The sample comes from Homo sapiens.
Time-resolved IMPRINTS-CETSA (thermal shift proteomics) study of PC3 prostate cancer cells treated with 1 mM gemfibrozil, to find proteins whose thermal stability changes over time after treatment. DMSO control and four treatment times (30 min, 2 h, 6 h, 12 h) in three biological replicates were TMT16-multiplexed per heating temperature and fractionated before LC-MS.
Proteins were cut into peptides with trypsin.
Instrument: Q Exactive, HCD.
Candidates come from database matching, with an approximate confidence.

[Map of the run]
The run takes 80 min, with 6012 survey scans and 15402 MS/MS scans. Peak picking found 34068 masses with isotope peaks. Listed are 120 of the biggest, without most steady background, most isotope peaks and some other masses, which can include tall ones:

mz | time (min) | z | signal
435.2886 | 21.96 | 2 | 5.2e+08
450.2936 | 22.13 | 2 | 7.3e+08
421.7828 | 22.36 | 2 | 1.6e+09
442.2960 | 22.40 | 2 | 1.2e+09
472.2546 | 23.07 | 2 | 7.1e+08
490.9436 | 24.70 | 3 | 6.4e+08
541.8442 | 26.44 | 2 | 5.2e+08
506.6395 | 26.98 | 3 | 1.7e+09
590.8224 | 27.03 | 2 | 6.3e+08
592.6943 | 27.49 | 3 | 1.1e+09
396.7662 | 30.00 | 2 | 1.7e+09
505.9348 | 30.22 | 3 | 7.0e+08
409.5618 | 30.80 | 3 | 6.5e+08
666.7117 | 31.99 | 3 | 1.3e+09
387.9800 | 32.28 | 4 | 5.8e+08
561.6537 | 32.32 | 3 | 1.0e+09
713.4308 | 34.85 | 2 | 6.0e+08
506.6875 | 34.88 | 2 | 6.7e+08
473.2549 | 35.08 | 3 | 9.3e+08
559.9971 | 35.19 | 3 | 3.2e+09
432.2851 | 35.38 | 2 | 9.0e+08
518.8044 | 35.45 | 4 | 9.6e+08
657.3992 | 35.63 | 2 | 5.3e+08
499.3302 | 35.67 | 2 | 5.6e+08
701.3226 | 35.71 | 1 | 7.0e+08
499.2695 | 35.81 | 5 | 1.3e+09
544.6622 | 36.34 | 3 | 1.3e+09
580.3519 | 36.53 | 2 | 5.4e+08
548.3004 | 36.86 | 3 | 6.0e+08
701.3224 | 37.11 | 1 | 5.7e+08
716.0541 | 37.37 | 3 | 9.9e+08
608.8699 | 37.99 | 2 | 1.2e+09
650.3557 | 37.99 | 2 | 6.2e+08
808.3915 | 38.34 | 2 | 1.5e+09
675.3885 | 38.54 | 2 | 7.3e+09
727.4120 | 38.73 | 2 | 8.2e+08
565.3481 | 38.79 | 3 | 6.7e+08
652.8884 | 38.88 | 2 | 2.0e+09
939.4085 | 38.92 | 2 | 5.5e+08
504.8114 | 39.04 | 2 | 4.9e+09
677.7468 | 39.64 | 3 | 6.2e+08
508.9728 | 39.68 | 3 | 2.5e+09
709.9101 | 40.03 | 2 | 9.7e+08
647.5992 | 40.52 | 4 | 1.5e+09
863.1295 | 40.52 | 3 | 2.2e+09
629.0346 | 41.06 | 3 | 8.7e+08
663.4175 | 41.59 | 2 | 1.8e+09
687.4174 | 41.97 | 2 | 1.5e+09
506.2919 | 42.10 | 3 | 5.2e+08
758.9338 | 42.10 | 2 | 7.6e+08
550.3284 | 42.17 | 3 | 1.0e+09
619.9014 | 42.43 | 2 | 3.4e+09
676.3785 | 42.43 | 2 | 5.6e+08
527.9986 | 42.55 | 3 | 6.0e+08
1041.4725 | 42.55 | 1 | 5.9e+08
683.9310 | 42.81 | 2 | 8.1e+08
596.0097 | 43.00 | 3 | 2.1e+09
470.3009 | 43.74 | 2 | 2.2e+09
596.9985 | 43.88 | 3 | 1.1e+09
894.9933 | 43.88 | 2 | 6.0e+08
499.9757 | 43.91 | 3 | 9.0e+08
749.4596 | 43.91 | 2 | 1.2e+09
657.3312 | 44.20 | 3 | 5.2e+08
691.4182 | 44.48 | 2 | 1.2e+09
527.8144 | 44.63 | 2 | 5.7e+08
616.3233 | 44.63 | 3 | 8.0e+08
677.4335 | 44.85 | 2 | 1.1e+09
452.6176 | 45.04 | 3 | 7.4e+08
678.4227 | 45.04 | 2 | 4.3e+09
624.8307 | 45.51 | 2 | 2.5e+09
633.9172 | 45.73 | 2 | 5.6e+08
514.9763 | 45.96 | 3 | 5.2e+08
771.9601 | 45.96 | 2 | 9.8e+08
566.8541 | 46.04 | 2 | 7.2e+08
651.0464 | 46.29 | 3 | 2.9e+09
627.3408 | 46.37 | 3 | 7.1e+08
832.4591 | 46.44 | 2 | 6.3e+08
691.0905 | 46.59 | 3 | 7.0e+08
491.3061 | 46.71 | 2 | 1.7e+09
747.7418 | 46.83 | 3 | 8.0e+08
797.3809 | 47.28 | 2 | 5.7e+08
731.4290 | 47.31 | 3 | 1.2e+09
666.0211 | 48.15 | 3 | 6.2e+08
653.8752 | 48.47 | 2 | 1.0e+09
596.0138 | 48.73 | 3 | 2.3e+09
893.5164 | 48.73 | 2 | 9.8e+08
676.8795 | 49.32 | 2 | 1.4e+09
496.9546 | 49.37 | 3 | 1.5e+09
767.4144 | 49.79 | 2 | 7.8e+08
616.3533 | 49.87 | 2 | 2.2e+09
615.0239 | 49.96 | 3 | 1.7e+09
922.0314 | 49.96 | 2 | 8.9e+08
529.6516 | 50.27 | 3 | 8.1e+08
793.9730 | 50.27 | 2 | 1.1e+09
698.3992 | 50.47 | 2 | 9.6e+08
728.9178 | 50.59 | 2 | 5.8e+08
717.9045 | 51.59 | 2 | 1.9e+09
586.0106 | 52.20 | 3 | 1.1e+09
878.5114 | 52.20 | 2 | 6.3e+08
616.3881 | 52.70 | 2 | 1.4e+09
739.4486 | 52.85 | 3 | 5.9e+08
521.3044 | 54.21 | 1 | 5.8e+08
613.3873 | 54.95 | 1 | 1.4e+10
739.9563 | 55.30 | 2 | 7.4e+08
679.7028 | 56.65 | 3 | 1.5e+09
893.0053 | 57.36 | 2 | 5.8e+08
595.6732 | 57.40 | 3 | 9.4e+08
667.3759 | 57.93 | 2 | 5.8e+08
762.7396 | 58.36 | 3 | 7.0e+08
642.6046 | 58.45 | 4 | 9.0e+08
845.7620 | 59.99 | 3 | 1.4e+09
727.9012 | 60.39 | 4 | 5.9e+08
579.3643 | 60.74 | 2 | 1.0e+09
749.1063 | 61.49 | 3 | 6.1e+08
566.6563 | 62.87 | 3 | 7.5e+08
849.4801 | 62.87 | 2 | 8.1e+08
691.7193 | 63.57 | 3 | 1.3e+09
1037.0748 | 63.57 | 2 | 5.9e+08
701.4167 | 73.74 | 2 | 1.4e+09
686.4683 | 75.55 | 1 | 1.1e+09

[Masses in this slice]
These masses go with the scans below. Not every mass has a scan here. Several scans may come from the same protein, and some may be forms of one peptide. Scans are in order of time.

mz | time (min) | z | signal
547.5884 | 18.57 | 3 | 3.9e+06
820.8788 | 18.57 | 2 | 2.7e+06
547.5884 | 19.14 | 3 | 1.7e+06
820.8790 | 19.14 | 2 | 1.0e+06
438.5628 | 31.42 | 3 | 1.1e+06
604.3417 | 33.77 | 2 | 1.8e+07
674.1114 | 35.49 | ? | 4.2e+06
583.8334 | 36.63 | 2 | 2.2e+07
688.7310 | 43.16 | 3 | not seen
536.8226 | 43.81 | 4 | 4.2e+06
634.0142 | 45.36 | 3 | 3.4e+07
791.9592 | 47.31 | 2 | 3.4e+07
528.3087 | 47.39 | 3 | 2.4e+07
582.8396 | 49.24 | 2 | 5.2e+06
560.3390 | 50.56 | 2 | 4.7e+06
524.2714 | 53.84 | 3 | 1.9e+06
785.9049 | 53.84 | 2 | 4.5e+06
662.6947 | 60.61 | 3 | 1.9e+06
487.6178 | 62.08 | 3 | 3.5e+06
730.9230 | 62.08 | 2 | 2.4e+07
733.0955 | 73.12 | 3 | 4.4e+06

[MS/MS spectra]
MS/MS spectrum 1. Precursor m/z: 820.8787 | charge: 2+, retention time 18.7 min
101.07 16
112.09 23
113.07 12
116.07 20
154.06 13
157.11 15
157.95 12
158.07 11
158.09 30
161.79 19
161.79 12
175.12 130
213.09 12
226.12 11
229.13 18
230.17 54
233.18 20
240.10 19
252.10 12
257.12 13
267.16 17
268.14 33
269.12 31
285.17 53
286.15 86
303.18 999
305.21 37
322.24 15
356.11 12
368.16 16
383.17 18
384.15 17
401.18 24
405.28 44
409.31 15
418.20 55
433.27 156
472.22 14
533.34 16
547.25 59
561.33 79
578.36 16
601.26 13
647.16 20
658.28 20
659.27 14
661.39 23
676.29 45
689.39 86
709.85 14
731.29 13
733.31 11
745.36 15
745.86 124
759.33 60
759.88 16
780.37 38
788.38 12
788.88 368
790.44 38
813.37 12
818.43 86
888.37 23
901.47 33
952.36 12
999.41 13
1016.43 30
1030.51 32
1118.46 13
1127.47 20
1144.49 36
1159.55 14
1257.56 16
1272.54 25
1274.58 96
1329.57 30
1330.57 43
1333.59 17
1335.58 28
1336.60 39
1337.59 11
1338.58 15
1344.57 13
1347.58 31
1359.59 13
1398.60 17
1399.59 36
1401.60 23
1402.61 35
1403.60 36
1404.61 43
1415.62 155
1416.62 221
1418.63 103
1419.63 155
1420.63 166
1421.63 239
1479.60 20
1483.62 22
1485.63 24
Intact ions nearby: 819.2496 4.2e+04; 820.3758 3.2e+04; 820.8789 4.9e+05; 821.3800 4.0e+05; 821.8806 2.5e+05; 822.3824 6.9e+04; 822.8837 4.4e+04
What each peak is:
y1 175.12
y2 303.18
y3 418.20
y4 547.25
y5 676.29
y7 952.36
b1 433.27
b2 561.33
b3 689.39
b4 818.43
b8 1338.58
y1-18 157.11
y1-17 158.09
y2-18 285.17
y2-17 286.15
y3-17 401.18
y5-18 658.28
y5-17 659.27
y6-64 759.33
y7-64 888.37
y8-64 1016.43
y9-64 1144.49
b5-64 901.47
b6-64 1030.51
b7-64 1159.55
b8-64 1274.58
a1 405.28
a2 533.34
a3 661.39
a4 790.44
precursor-64(2+) 788.88
imm Q 101.07
imm R-17 112.09
cleaved tag 305.21
First choice: [TMTpro]-QQQEM[Oxidation]EEDQR
Confidence in the match: very high

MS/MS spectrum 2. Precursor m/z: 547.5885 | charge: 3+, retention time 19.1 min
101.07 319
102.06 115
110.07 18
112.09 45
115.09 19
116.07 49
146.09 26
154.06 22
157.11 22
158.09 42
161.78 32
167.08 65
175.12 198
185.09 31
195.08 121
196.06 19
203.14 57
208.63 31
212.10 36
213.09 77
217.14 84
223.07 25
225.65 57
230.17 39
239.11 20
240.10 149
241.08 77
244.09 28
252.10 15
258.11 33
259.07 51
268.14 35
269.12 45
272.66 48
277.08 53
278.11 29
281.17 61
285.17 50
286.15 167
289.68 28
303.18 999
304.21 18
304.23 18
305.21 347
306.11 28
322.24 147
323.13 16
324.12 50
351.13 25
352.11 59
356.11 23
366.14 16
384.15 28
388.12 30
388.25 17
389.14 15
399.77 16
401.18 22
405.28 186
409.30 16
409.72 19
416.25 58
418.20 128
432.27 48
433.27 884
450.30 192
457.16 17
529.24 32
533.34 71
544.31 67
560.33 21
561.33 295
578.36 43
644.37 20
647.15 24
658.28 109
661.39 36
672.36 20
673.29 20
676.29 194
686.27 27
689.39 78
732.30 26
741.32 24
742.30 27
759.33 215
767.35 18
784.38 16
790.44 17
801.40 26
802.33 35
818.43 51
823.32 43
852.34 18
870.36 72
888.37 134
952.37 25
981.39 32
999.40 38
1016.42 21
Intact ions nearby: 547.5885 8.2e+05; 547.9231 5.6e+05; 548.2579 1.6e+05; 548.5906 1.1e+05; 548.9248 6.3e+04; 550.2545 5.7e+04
The same neutral mass as scan 1, in a different charge state and at about the same time. The peaks in common include that scan's b2, b3, b4, y1, y2, y3, y5 and y7.
What each peak is:
y1 175.12
y2 303.18
y3 418.20
y5 676.29
y6 823.32
y7 952.37
b1 433.27
b2 561.33
b3 689.39
b4 818.43
y1-18 157.11
y1-17 158.09
y2-18 285.17
y2-17 286.15
y3-17 401.18
y4-18 529.24
y5-18 658.28
y6-64 759.33
y7-64 888.37
y8-64 1016.42
b2-17 544.31
b3-17 672.36
b4-17 801.40
a1 405.28
a2 533.34
a3 661.39
a4 790.44
internal-QE-18 240.10
internal-DQ 244.09
internal-QE 258.11
internal-EM[Oxidation]-18 259.07
internal-EM[Oxidation] 277.08
imm Q 101.07
imm E 102.06
imm R-17 112.09
cleaved tag 305.21
First choice: [TMTpro]-QQQEM[Oxidation]EEDQR
Confidence in the match: very high

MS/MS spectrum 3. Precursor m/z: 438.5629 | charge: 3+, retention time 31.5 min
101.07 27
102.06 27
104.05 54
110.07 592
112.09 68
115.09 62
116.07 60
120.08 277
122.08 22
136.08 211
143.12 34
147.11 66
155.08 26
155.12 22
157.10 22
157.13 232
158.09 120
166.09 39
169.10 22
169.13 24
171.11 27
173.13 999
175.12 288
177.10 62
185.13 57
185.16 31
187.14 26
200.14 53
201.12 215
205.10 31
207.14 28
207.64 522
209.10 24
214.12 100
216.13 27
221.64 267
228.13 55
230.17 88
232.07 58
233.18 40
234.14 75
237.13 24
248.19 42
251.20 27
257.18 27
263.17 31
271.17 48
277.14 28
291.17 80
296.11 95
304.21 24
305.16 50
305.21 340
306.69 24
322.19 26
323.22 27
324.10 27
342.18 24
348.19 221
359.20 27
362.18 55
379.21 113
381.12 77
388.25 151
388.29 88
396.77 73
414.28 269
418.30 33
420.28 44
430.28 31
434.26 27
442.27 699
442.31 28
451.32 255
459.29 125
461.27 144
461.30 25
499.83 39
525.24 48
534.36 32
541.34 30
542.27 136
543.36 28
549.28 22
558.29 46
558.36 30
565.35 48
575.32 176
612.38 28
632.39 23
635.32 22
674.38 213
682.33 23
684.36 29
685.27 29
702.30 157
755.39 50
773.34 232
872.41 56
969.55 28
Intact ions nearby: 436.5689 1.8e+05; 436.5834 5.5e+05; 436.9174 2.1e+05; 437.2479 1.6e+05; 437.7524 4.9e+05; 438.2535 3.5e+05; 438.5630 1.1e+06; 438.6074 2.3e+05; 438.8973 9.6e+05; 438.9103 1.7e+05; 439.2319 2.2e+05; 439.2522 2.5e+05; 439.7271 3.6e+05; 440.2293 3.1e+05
What each peak is:
y1 175.12
y2 322.19
y3 379.21
y4 542.27
y5 702.30
y6 773.34
y7 872.41
b1 442.27
b1(2+) 221.64
b2 541.34
b2(2+) 271.17
b3 612.38
b3(2+) 306.69
y1-17 158.09
y2-17 305.16
y3-17 362.18
y4-17 525.24
y5-17 685.27
a1 414.28
internal-C[Carbamidomethyl]YG 381.12
imm H 110.07
imm R-17 112.09
imm F 120.08
imm Y 136.08
cleaved tag 305.21
First choice: [TMTpro]-HVAC[Carbamidomethyl]YGFR
Confidence in the match: very high

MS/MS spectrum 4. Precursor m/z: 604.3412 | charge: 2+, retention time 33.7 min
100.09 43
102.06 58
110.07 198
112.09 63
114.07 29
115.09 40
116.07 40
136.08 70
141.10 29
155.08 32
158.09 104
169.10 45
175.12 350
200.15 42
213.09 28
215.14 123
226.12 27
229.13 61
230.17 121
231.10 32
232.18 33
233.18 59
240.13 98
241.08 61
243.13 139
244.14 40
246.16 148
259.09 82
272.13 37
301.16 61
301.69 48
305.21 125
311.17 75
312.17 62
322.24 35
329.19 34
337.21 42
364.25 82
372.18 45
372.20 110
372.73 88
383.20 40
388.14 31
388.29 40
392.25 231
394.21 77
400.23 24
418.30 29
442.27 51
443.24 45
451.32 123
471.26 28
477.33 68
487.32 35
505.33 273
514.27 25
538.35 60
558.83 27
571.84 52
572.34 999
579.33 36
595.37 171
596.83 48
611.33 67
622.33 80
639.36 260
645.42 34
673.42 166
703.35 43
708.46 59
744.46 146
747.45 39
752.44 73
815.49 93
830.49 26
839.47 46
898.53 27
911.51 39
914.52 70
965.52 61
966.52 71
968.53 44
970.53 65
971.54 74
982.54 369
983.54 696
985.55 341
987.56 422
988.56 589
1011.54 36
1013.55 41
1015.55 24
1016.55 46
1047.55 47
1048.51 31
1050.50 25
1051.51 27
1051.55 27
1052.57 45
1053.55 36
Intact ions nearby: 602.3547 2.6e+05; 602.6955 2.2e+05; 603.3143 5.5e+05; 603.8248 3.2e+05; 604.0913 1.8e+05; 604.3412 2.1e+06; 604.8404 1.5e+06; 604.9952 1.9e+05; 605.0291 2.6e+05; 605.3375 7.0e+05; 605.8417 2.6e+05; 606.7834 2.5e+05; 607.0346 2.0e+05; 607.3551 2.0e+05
What each peak is:
y1 175.12
y2 246.16
y7 703.35
b1 392.25
b2 505.33
b4 673.42
b5 744.46
b6 815.49
y1-17 158.09
y2-17 229.13
y3-64 329.19
y4-64 400.23
y5-64 471.26
y7-64 639.36
y8-64 752.44
b2-18 487.32
b7-64 898.53
b8-18 1015.55
a1 364.25
a2 477.33
a4 645.42
precursor-64(2+) 572.34
imm R-17 112.09
cleaved tag 305.21
First choice: [TMTpro]-SLPAAAM[Oxidation]AR
Confidence in the match: very high

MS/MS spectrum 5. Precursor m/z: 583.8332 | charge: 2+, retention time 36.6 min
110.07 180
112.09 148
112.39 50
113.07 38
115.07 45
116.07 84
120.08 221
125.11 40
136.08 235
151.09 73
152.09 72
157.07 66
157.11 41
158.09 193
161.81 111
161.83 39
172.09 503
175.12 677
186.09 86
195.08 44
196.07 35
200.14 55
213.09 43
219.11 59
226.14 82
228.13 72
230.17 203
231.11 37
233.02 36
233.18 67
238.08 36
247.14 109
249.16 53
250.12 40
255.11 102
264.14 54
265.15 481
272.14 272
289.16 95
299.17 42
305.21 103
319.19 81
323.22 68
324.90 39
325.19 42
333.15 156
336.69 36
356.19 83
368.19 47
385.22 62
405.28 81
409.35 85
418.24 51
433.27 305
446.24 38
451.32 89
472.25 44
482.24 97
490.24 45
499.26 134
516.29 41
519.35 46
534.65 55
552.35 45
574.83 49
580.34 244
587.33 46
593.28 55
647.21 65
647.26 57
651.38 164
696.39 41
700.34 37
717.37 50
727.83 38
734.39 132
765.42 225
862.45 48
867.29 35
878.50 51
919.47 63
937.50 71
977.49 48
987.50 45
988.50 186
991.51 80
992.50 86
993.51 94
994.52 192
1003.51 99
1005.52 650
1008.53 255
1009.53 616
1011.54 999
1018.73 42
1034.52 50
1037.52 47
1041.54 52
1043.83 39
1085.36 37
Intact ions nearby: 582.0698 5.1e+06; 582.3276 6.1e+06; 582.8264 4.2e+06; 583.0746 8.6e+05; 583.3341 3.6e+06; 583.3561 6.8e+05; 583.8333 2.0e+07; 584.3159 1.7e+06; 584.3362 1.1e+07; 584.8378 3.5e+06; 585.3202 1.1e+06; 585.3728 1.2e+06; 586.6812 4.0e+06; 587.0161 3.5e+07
What each peak is:
y1 175.12
y2 289.16
y4 516.29
y5 587.33
y6 734.39
b1 433.27
b2 580.34
b3 651.38
b4 765.42
b5 878.50
y1-18 157.11
y1-17 158.09
y2-17 272.14
y3-17 385.22
y4-17 499.26
y6-17 717.37
a1 405.28
a2 552.35
precursor-18(2+) 574.83
internal-ANL 299.17
internal-FAN 333.15
internal-FANL 446.24
imm R-17 112.09
imm F 120.08
cleaved tag 305.21
First choice: [TMTpro]-QFANLNR
Confidence in the match: very high

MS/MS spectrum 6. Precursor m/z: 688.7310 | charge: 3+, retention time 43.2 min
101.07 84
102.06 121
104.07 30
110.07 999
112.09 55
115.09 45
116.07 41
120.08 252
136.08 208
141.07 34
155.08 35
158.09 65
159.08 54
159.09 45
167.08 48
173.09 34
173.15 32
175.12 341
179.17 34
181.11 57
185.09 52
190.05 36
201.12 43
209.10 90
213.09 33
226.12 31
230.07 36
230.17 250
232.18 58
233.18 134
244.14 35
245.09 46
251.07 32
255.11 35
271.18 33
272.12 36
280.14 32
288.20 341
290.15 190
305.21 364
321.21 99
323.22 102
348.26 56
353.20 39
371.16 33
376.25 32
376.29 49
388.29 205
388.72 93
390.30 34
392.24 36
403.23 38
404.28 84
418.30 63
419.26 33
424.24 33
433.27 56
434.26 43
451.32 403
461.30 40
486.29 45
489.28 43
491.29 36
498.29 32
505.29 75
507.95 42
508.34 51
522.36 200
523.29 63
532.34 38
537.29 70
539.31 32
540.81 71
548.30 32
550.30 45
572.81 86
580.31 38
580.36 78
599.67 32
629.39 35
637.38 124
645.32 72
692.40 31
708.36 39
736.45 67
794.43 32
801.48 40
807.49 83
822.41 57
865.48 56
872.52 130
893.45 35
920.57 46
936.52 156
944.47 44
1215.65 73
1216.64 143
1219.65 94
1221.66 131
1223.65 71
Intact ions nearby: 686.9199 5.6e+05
What each peak is:
y1 451.32
y2 522.36
y3 637.38
y4 736.45
y5 807.49
y6 920.57
b1 433.27
b2 580.31
b4 794.43
b5 865.48
b6 936.52
b7(2+) 537.29
b8(2+) 572.81
b3-64 629.39
b5-64 801.48
b6-64 872.52
internal-AAH 280.14
imm Q 101.07
imm H 110.07
cleaved tag 305.21
First choice: [TMTpro]-QM[Oxidation]LTAAHALAVDAK[TMTpro]
Confidence in the match: very high

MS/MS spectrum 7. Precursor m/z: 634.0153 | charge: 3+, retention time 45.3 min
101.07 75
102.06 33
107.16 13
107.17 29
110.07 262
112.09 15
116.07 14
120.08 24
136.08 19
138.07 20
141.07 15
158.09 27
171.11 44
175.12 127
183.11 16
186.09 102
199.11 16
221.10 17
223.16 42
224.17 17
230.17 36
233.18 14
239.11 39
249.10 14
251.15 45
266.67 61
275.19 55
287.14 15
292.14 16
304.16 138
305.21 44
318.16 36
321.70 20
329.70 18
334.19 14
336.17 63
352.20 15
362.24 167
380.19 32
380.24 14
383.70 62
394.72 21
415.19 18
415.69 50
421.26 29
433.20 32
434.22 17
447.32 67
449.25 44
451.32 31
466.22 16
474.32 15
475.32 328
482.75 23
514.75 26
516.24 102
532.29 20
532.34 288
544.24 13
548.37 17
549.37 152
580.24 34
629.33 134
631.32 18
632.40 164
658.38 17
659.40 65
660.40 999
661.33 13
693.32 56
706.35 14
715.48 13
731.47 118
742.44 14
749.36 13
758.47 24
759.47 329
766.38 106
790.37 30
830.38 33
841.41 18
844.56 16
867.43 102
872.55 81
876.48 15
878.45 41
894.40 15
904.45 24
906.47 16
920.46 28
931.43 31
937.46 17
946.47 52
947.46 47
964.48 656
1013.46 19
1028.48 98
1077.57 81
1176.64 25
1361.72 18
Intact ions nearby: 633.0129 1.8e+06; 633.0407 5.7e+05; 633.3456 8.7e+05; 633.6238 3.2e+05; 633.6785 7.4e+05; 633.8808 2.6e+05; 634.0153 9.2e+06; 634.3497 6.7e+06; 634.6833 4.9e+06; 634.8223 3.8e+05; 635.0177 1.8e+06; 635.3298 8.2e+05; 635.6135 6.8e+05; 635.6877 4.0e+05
What each peak is:
y1 175.12
y2 304.16
y3 433.20
y4 580.24
y5 693.32
y6 830.38
y6(2+) 415.69
y7 931.43
y7(2+) 466.22
y8 1028.48
y8(2+) 514.75
b1 362.24
b2 475.32
b3 532.34
b4 660.40
b5 759.47
b6 872.55
y1-17 158.09
y2-17 287.14
y3-18 415.19
y4-64 516.24
y5-64 629.33
y6-64 766.38
y6-64(2+) 383.70
y7-64 867.43
y7-64(2+) 434.22
y8-64 964.48
y8-64(2+) 482.75
y9-64 1077.57
y10-64 1176.64
y12-64 1361.72
b5-17 742.44
a2 447.32
a4 632.40
a5 731.47
a6 844.56
internal-IG 171.11
internal-GQ 186.09
internal-PT 199.11
internal-TH-18 221.10
internal-HL-28 223.16
internal-TH 239.11
internal-HL 251.15
internal-PTH-18 318.16
internal-THL-18 334.19
internal-PTH 336.17
internal-THL 352.20
internal-LPTH 449.25
imm Q 101.07
imm E 102.06
imm H 110.07
imm R-17 112.09
cleaved tag 305.21
First choice: [TMTpro]-GIGQVLPTHLM[Oxidation]EER
Confidence in the match: very high

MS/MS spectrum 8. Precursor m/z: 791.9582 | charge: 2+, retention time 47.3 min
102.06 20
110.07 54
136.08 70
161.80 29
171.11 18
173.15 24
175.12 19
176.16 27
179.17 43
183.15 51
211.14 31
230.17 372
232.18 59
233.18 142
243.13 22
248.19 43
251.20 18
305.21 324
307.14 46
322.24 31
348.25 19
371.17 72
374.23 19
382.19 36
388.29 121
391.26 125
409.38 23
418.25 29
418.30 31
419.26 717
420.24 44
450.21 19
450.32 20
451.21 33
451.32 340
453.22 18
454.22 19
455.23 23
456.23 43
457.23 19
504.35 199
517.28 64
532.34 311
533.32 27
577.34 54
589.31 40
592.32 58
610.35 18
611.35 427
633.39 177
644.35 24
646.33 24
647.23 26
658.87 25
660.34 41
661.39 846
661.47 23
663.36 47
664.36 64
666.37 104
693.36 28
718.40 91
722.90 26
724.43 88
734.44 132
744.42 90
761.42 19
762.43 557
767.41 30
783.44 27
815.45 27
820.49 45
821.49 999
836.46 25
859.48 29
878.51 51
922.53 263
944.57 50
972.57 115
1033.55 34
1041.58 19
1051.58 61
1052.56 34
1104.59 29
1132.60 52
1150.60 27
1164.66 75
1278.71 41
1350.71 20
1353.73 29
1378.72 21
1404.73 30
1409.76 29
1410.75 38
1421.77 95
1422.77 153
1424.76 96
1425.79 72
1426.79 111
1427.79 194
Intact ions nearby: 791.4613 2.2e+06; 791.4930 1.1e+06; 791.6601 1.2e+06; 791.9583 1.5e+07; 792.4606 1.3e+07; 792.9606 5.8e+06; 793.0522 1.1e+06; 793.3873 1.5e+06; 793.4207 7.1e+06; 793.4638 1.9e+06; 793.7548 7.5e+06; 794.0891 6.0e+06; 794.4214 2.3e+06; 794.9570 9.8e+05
What each peak is:
y1 451.32
y2 611.35
y3 724.43
y4 821.49
y5 922.53
y6 1051.58
y7 1164.66
b1 419.26
b2 532.34
b3 661.39
b4 762.43
b5 859.48
b6 972.57
b7 1132.60
b3-17 644.35
b4-18 744.42
a1 391.26
a2 504.35
a3 633.39
a4 734.44
a6 944.57
precursor-17(2+) 783.44
internal-PL-28 183.15
internal-PL 211.14
internal-LE 243.13
internal-PLC[Carbamidomethyl] 371.17
imm E 102.06
cleaved tag 305.21
First choice: [TMTpro]-NLETPLC[Carbamidomethyl]K[TMTpro]
Confidence in the match: very high

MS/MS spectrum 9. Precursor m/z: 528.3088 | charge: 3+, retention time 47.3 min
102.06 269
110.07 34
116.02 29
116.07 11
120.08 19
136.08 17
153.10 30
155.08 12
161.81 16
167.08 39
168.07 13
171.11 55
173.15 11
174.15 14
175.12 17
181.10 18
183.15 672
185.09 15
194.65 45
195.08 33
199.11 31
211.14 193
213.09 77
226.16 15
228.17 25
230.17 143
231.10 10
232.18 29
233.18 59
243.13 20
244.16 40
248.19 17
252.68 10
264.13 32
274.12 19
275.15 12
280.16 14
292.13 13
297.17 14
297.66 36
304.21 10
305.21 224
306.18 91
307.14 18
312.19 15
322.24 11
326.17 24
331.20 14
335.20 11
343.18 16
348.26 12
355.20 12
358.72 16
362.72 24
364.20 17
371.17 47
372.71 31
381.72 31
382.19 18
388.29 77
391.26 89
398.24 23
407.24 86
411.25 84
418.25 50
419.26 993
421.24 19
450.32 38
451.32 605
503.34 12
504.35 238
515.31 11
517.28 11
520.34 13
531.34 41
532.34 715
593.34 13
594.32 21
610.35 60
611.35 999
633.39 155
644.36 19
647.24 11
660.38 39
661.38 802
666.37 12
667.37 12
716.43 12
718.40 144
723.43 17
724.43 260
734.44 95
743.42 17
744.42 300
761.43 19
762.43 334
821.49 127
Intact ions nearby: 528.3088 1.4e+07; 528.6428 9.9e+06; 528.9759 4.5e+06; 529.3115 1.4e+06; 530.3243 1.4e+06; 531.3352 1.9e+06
The same neutral mass as scan 8, in a different charge state and at about the same time. Recurring here: that scan's b1, b2, b3, b4, y1, y2, y3 and y4.
What each peak is:
y1 451.32
y1(2+) 226.16
y2 611.35
y2(2+) 306.18
y3 724.43
y3(2+) 362.72
y4 821.49
y4(2+) 411.25
b1 419.26
b2 532.34
b3 661.38
b4 762.43
y2-18 593.34
y2-17 594.32
y2-17(2+) 297.66
b2-17 515.31
b3-17 644.36
b4-18 744.42
a1 391.26
a2 504.35
a3 633.39
a4 734.44
internal-TP-28 171.11
internal-TP-18 181.10
internal-PL-28 183.15
internal-TP 199.11
internal-PL 211.14
internal-ET-18 213.09
internal-ET 231.10
internal-LE 243.13
internal-LC[Carbamidomethyl] 274.12
internal-TPL 312.19
internal-PLC[Carbamidomethyl] 371.17
imm E 102.06
cleaved tag 305.21
First choice: [TMTpro]-NLETPLC[Carbamidomethyl]K[TMTpro]
Confidence in the match: very high

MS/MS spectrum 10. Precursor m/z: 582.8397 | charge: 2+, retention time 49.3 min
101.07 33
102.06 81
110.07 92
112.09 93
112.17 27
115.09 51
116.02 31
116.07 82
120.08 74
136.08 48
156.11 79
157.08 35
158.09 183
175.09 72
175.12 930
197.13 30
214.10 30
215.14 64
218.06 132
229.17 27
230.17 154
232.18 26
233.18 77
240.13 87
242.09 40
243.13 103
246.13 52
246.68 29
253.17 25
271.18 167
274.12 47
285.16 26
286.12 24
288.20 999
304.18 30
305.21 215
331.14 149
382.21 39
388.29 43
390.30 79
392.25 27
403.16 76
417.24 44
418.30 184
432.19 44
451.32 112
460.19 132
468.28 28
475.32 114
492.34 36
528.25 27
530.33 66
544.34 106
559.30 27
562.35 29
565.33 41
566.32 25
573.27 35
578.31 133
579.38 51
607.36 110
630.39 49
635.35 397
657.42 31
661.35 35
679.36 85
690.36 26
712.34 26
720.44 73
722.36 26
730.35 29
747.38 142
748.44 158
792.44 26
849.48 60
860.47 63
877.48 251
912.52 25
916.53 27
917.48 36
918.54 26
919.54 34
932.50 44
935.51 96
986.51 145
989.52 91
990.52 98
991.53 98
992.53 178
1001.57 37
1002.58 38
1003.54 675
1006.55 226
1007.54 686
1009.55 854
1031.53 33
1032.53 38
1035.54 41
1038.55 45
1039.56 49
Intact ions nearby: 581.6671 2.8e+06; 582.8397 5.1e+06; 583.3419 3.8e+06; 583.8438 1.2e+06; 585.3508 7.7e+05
What each peak is:
y1 175.12
y2 288.20
y3 417.24
y4 530.33
y5 690.36
y6 747.38
b1 418.30
b2 475.32
b3 635.35
b4 748.44
b5 877.48
y1-17 158.09
y2-17 271.18
y6-17 730.35
a1 390.30
a3 607.36
a4 720.44
a5 849.48
internal-GC[Carbamidomethyl]L 331.14
internal-C[Carbamidomethyl]LE 403.16
internal-GC[Carbamidomethyl]LE 460.19
imm E 102.06
imm R-17 112.09
cleaved tag 305.21
First choice: [TMTpro]-LGC[Carbamidomethyl]LEIR
Confidence in the match: high

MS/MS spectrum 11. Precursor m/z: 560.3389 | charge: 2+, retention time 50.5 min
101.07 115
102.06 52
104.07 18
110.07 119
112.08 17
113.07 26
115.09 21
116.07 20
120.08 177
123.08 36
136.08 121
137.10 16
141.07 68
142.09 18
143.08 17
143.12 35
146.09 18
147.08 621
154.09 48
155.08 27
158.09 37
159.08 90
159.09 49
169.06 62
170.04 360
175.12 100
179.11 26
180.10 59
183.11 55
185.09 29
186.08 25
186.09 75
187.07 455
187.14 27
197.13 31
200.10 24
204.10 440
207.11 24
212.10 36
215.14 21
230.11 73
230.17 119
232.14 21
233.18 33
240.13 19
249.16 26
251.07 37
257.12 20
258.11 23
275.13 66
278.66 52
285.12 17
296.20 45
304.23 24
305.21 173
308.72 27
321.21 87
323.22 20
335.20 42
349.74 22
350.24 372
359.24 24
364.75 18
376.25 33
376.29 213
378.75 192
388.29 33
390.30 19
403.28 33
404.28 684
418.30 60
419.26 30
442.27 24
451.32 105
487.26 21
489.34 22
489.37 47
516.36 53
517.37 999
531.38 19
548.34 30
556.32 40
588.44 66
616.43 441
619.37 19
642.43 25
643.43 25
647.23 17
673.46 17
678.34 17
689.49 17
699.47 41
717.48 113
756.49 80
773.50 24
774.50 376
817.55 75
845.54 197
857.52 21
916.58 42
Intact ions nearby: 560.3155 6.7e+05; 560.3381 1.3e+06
What each peak is:
y1 147.08
y2 204.10
y3 275.13
b1 404.28
b2 517.37
b3 616.43
b4 717.48
b5 774.50
b6 845.54
b7 916.58
y2-18 186.09
y2-17 187.07
y3-18 257.12
y3-17 258.11
b4-18 699.47
b5-18 756.49
a1 376.29
a2 489.37
a3 588.44
a4 689.49
a6 817.55
internal-AA-28 115.09
internal-TG-18 141.07
internal-AA 143.08
internal-TG 159.08
internal-GAA 200.10
internal-TGA-18 212.10
internal-TGA 230.11
imm Q 101.07
cleaved tag 305.21
First choice: [TMTpro]-VLVTGAAGQ
Confidence in the match: very high

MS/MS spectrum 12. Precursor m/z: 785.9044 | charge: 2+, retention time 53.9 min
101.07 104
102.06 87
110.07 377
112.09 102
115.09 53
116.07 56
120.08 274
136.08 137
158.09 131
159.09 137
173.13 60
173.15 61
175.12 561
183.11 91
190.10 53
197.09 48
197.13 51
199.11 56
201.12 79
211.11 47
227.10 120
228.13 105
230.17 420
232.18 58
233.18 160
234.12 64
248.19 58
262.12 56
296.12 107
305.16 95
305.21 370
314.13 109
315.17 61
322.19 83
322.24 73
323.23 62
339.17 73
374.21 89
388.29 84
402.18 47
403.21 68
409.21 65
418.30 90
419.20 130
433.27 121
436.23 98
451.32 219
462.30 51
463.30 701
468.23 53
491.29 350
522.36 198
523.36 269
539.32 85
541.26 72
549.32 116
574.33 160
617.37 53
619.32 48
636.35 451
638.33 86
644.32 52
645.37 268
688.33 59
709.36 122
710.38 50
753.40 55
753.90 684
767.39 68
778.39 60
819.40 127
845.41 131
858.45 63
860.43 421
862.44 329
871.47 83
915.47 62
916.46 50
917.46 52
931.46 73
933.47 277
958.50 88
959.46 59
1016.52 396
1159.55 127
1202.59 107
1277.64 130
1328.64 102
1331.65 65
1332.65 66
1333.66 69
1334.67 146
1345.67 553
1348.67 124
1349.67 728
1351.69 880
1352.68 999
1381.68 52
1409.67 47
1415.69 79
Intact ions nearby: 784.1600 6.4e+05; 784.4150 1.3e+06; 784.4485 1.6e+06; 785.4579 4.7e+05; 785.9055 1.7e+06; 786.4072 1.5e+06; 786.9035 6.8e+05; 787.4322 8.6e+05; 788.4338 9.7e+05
What each peak is:
y1 175.12
y2 322.19
y3 436.23
y4 549.32
y5 636.35
y7 862.44
y8 933.47
b1 491.29
b2 638.33
b3 709.36
y1-17 158.09
y2-17 305.16
y3-17 419.20
y5-17 619.32
y7-17 845.41
y8-18 915.47
y8-17 916.46
y9-64 1016.52
b2-64 574.33
b3-64 645.37
b5-64 871.47
b5-18 917.46
b6-64 958.50
a1 463.30
precursor-64(2+) 753.90
internal-PES-18 296.12
internal-PES 314.13
internal-SIN 315.17
internal-PESIN 541.26
internal-PESINF 688.33
imm E 102.06
imm R-17 112.09
imm F 120.08
imm W 159.09
cleaved tag 305.21
First choice: [TMTpro]-WM[Oxidation]APESINFR
Confidence in the match: high
Not ruled out: [TMTpro]-WMSPESINFR (very low)

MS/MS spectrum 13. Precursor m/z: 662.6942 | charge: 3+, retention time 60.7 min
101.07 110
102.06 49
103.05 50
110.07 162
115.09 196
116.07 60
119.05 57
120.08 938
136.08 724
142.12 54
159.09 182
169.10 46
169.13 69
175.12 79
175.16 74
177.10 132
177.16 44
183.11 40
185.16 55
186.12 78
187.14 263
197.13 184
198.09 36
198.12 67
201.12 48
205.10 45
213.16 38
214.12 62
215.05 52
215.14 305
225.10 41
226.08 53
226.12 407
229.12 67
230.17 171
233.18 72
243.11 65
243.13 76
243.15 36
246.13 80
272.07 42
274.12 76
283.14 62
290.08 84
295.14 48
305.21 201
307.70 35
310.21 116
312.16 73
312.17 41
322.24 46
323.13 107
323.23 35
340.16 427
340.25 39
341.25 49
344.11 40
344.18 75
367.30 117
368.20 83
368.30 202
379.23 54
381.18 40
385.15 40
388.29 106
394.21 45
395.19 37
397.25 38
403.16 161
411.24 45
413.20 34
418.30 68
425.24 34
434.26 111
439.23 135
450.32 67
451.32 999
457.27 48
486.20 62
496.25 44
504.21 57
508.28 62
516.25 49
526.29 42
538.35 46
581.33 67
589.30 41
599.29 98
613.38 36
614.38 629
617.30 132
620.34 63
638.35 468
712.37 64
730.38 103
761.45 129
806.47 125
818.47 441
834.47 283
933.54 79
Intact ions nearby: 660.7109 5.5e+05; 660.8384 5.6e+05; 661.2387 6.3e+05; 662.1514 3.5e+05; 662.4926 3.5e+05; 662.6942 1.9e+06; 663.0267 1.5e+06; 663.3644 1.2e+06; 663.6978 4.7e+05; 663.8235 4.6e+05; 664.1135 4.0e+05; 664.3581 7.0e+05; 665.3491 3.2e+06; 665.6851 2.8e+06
What each peak is:
y1 451.32
y2 614.38
y2(2+) 307.70
y3 761.45
y4 818.47
b2 215.14
b4 457.27
b5 617.30
b6 730.38
y8-17(2+) 620.34
b2-18 197.13
b3-18 310.21
b5-18 599.29
b6-18 712.37
a2 187.14
a5 589.30
internal-GF-28 177.10
internal-NV-28 186.12
internal-PQ-28 198.12
internal-GF 205.10
internal-NV 214.12
internal-PQ 226.12
internal-QN 243.11
internal-LE 243.13
internal-C[Carbamidomethyl]L-28 246.13
internal-EC[Carbamidomethyl]-18 272.07
internal-C[Carbamidomethyl]L 274.12
internal-EC[Carbamidomethyl] 290.08
internal-PQN 340.16
internal-TLE 344.18
internal-LEC[Carbamidomethyl]-18 385.15
internal-LEC[Carbamidomethyl] 403.16
internal-PQNV 439.23
internal-PQNVG 496.25
internal-TLEC[Carbamidomethyl] 504.21
internal-LEC[Carbamidomethyl]L 516.25
imm Q 101.07
imm E 102.06
imm F 120.08
imm Y 136.08
cleaved tag 305.21
First choice: ITLEC[Carbamidomethyl]LPQNVGFYK[TMTpro]
Confidence in the match: very high

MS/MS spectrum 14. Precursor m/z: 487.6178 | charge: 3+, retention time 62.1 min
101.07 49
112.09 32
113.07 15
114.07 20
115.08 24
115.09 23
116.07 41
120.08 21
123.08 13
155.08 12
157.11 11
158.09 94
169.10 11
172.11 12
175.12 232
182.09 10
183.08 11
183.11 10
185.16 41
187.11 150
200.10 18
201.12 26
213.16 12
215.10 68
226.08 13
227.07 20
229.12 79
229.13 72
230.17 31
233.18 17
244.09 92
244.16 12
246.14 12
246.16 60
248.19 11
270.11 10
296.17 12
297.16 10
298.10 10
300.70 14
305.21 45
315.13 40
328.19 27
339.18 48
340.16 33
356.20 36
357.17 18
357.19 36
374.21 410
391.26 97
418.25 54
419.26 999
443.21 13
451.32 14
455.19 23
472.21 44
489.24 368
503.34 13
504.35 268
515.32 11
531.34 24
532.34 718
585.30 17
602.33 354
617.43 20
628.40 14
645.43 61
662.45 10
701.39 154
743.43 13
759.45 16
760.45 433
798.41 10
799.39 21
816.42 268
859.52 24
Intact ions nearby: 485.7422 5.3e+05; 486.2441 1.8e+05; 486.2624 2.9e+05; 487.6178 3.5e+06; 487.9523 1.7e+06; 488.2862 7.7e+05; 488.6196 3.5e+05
What each peak is:
y1 175.12
y2 246.16
y3 374.21
y4 489.24
y5 602.33
y6 701.39
y7 816.42
b1 419.26
b2 532.34
b3 645.43
b4 760.45
b5 859.52
y1-18 157.11
y1-17 158.09
y2-17 229.13
y3-18 356.20
y3-17 357.19
y4-17 472.21
y5-17 585.30
y7-18 798.41
y7-17 799.39
b2-17 515.32
b3-17 628.40
b4-17 743.43
a1 391.26
a2 504.35
a3 617.43
internal-QA-28 172.11
internal-VI-28 185.16
internal-DV-28 187.11
internal-QA 200.10
internal-LD-28 201.12
internal-VI 213.16
internal-DV 215.10
internal-LD 229.12
internal-DQ 244.09
internal-DQA 315.13
internal-LDV 328.19
internal-IDQ 357.17
internal-DVID 443.21
imm Q 101.07
imm R-17 112.09
cleaved tag 305.21
First choice: [TMTpro]-NLLDVIDQAR
Confidence in the match: very high

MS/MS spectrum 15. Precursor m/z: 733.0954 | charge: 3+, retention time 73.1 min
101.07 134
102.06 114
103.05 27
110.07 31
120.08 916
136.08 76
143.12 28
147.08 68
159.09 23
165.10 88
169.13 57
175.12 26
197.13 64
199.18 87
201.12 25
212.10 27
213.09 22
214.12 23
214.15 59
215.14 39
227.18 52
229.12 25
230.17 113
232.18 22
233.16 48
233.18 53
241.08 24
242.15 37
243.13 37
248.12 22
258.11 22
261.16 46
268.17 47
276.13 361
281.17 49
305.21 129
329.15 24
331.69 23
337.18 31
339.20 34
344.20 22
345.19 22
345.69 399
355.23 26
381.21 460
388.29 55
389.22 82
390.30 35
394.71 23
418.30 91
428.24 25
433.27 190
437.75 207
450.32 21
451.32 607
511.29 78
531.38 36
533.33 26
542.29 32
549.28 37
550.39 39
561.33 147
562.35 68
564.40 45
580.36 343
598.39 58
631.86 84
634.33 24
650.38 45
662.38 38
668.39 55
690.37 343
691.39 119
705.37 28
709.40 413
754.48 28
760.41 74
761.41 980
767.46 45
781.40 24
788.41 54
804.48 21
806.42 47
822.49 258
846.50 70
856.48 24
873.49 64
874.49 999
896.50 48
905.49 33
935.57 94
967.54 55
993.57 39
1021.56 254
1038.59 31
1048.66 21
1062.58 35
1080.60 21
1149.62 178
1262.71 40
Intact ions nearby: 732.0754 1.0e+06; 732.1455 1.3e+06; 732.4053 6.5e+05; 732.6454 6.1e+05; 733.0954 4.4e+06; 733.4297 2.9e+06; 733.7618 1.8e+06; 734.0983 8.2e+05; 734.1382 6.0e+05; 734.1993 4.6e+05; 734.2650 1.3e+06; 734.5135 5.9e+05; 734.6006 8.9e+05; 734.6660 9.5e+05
What each peak is:
y1 451.32
y2 580.36
y3 709.40
y4 822.49
y5 935.57
y6 1048.66
b1 433.27
b2 561.33
b3 690.37
b4 761.41
b5 874.49
b6 1021.56
b7 1149.62
b8 1262.71
y2-18 562.35
y3-18 691.39
y4-18 804.48
b5-18 856.48
a3 662.38
a5 846.50
a6 993.57
internal-LL-28 199.18
internal-QL-28 214.15
internal-IE-28 215.14
internal-LL 227.18
internal-LF-28 233.16
internal-QL 242.15
internal-IE 243.13
internal-QE 258.11
internal-LF 261.16
internal-FQ 276.13
internal-QEA 329.15
internal-QLL 355.23
internal-LFQ 389.22
imm Q 101.07
imm E 102.06
imm F 120.08
cleaved tag 305.21
First choice: [TMTpro]-QQEALFQLLIEEK[TMTpro]
Confidence in the match: very high

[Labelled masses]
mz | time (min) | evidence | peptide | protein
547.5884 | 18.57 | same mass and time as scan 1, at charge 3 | [TMTpro]-QQQEM[Oxidation]EEDQR | PTK2
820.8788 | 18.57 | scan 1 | [TMTpro]-QQQEM[Oxidation]EEDQR | PTK2
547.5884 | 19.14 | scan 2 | [TMTpro]-QQQEM[Oxidation]EEDQR | PTK2
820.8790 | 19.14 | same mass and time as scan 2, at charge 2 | [TMTpro]-QQQEM[Oxidation]EEDQR | PTK2
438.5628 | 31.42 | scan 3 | [TMTpro]-HVAC[Carbamidomethyl]YGFR | PTK2
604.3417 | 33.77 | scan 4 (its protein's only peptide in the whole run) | [TMTpro]-SLPAAAM[Oxidation]AR | SF1 (or a close relative) (rests on one peptide)
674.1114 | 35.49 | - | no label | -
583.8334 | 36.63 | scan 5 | [TMTpro]-QFANLNR | PTK2
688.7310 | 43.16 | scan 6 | [TMTpro]-QM[Oxidation]LTAAHALAVDAK[TMTpro] | PTK2
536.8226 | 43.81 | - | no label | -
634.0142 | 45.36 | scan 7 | [TMTpro]-GIGQVLPTHLM[Oxidation]EER | PTK2
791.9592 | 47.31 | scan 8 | [TMTpro]-NLETPLC[Carbamidomethyl]K[TMTpro] | AK2
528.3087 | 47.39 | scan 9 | [TMTpro]-NLETPLC[Carbamidomethyl]K[TMTpro] | AK2
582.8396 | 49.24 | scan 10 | [TMTpro]-LGC[Carbamidomethyl]LEIR | PTK2 (or a close relative)
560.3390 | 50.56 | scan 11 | [TMTpro]-VLVTGAAGQ | MDH1
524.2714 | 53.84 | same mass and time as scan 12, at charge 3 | [TMTpro]-WM[Oxidation]APESINFR | PTK2
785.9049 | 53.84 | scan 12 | [TMTpro]-WM[Oxidation]APESINFR | PTK2
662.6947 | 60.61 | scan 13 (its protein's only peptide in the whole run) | ITLEC[Carbamidomethyl]LPQNVGFYK[TMTpro] | GNPNAT1 (rests on one peptide)
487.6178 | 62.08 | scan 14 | [TMTpro]-NLLDVIDQAR | PTK2
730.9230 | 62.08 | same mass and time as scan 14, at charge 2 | [TMTpro]-NLLDVIDQAR | PTK2
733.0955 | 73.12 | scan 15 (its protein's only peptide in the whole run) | [TMTpro]-QQEALFQLLIEEK[TMTpro] | INPP1 (rests on one peptide)

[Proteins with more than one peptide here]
- Scans 1, 2, 3, 5, 6, 7, 10, 12 and 14: 8 peptides of Focal adhesion kinase 1 (PTK2, Q05397). These scans cover residues 79-86, 171-177, 230-236, 588-597, 798-811, 815-824 and 1019-1042 of its 1052 residues. 1 of the peptides could also come from a close relative.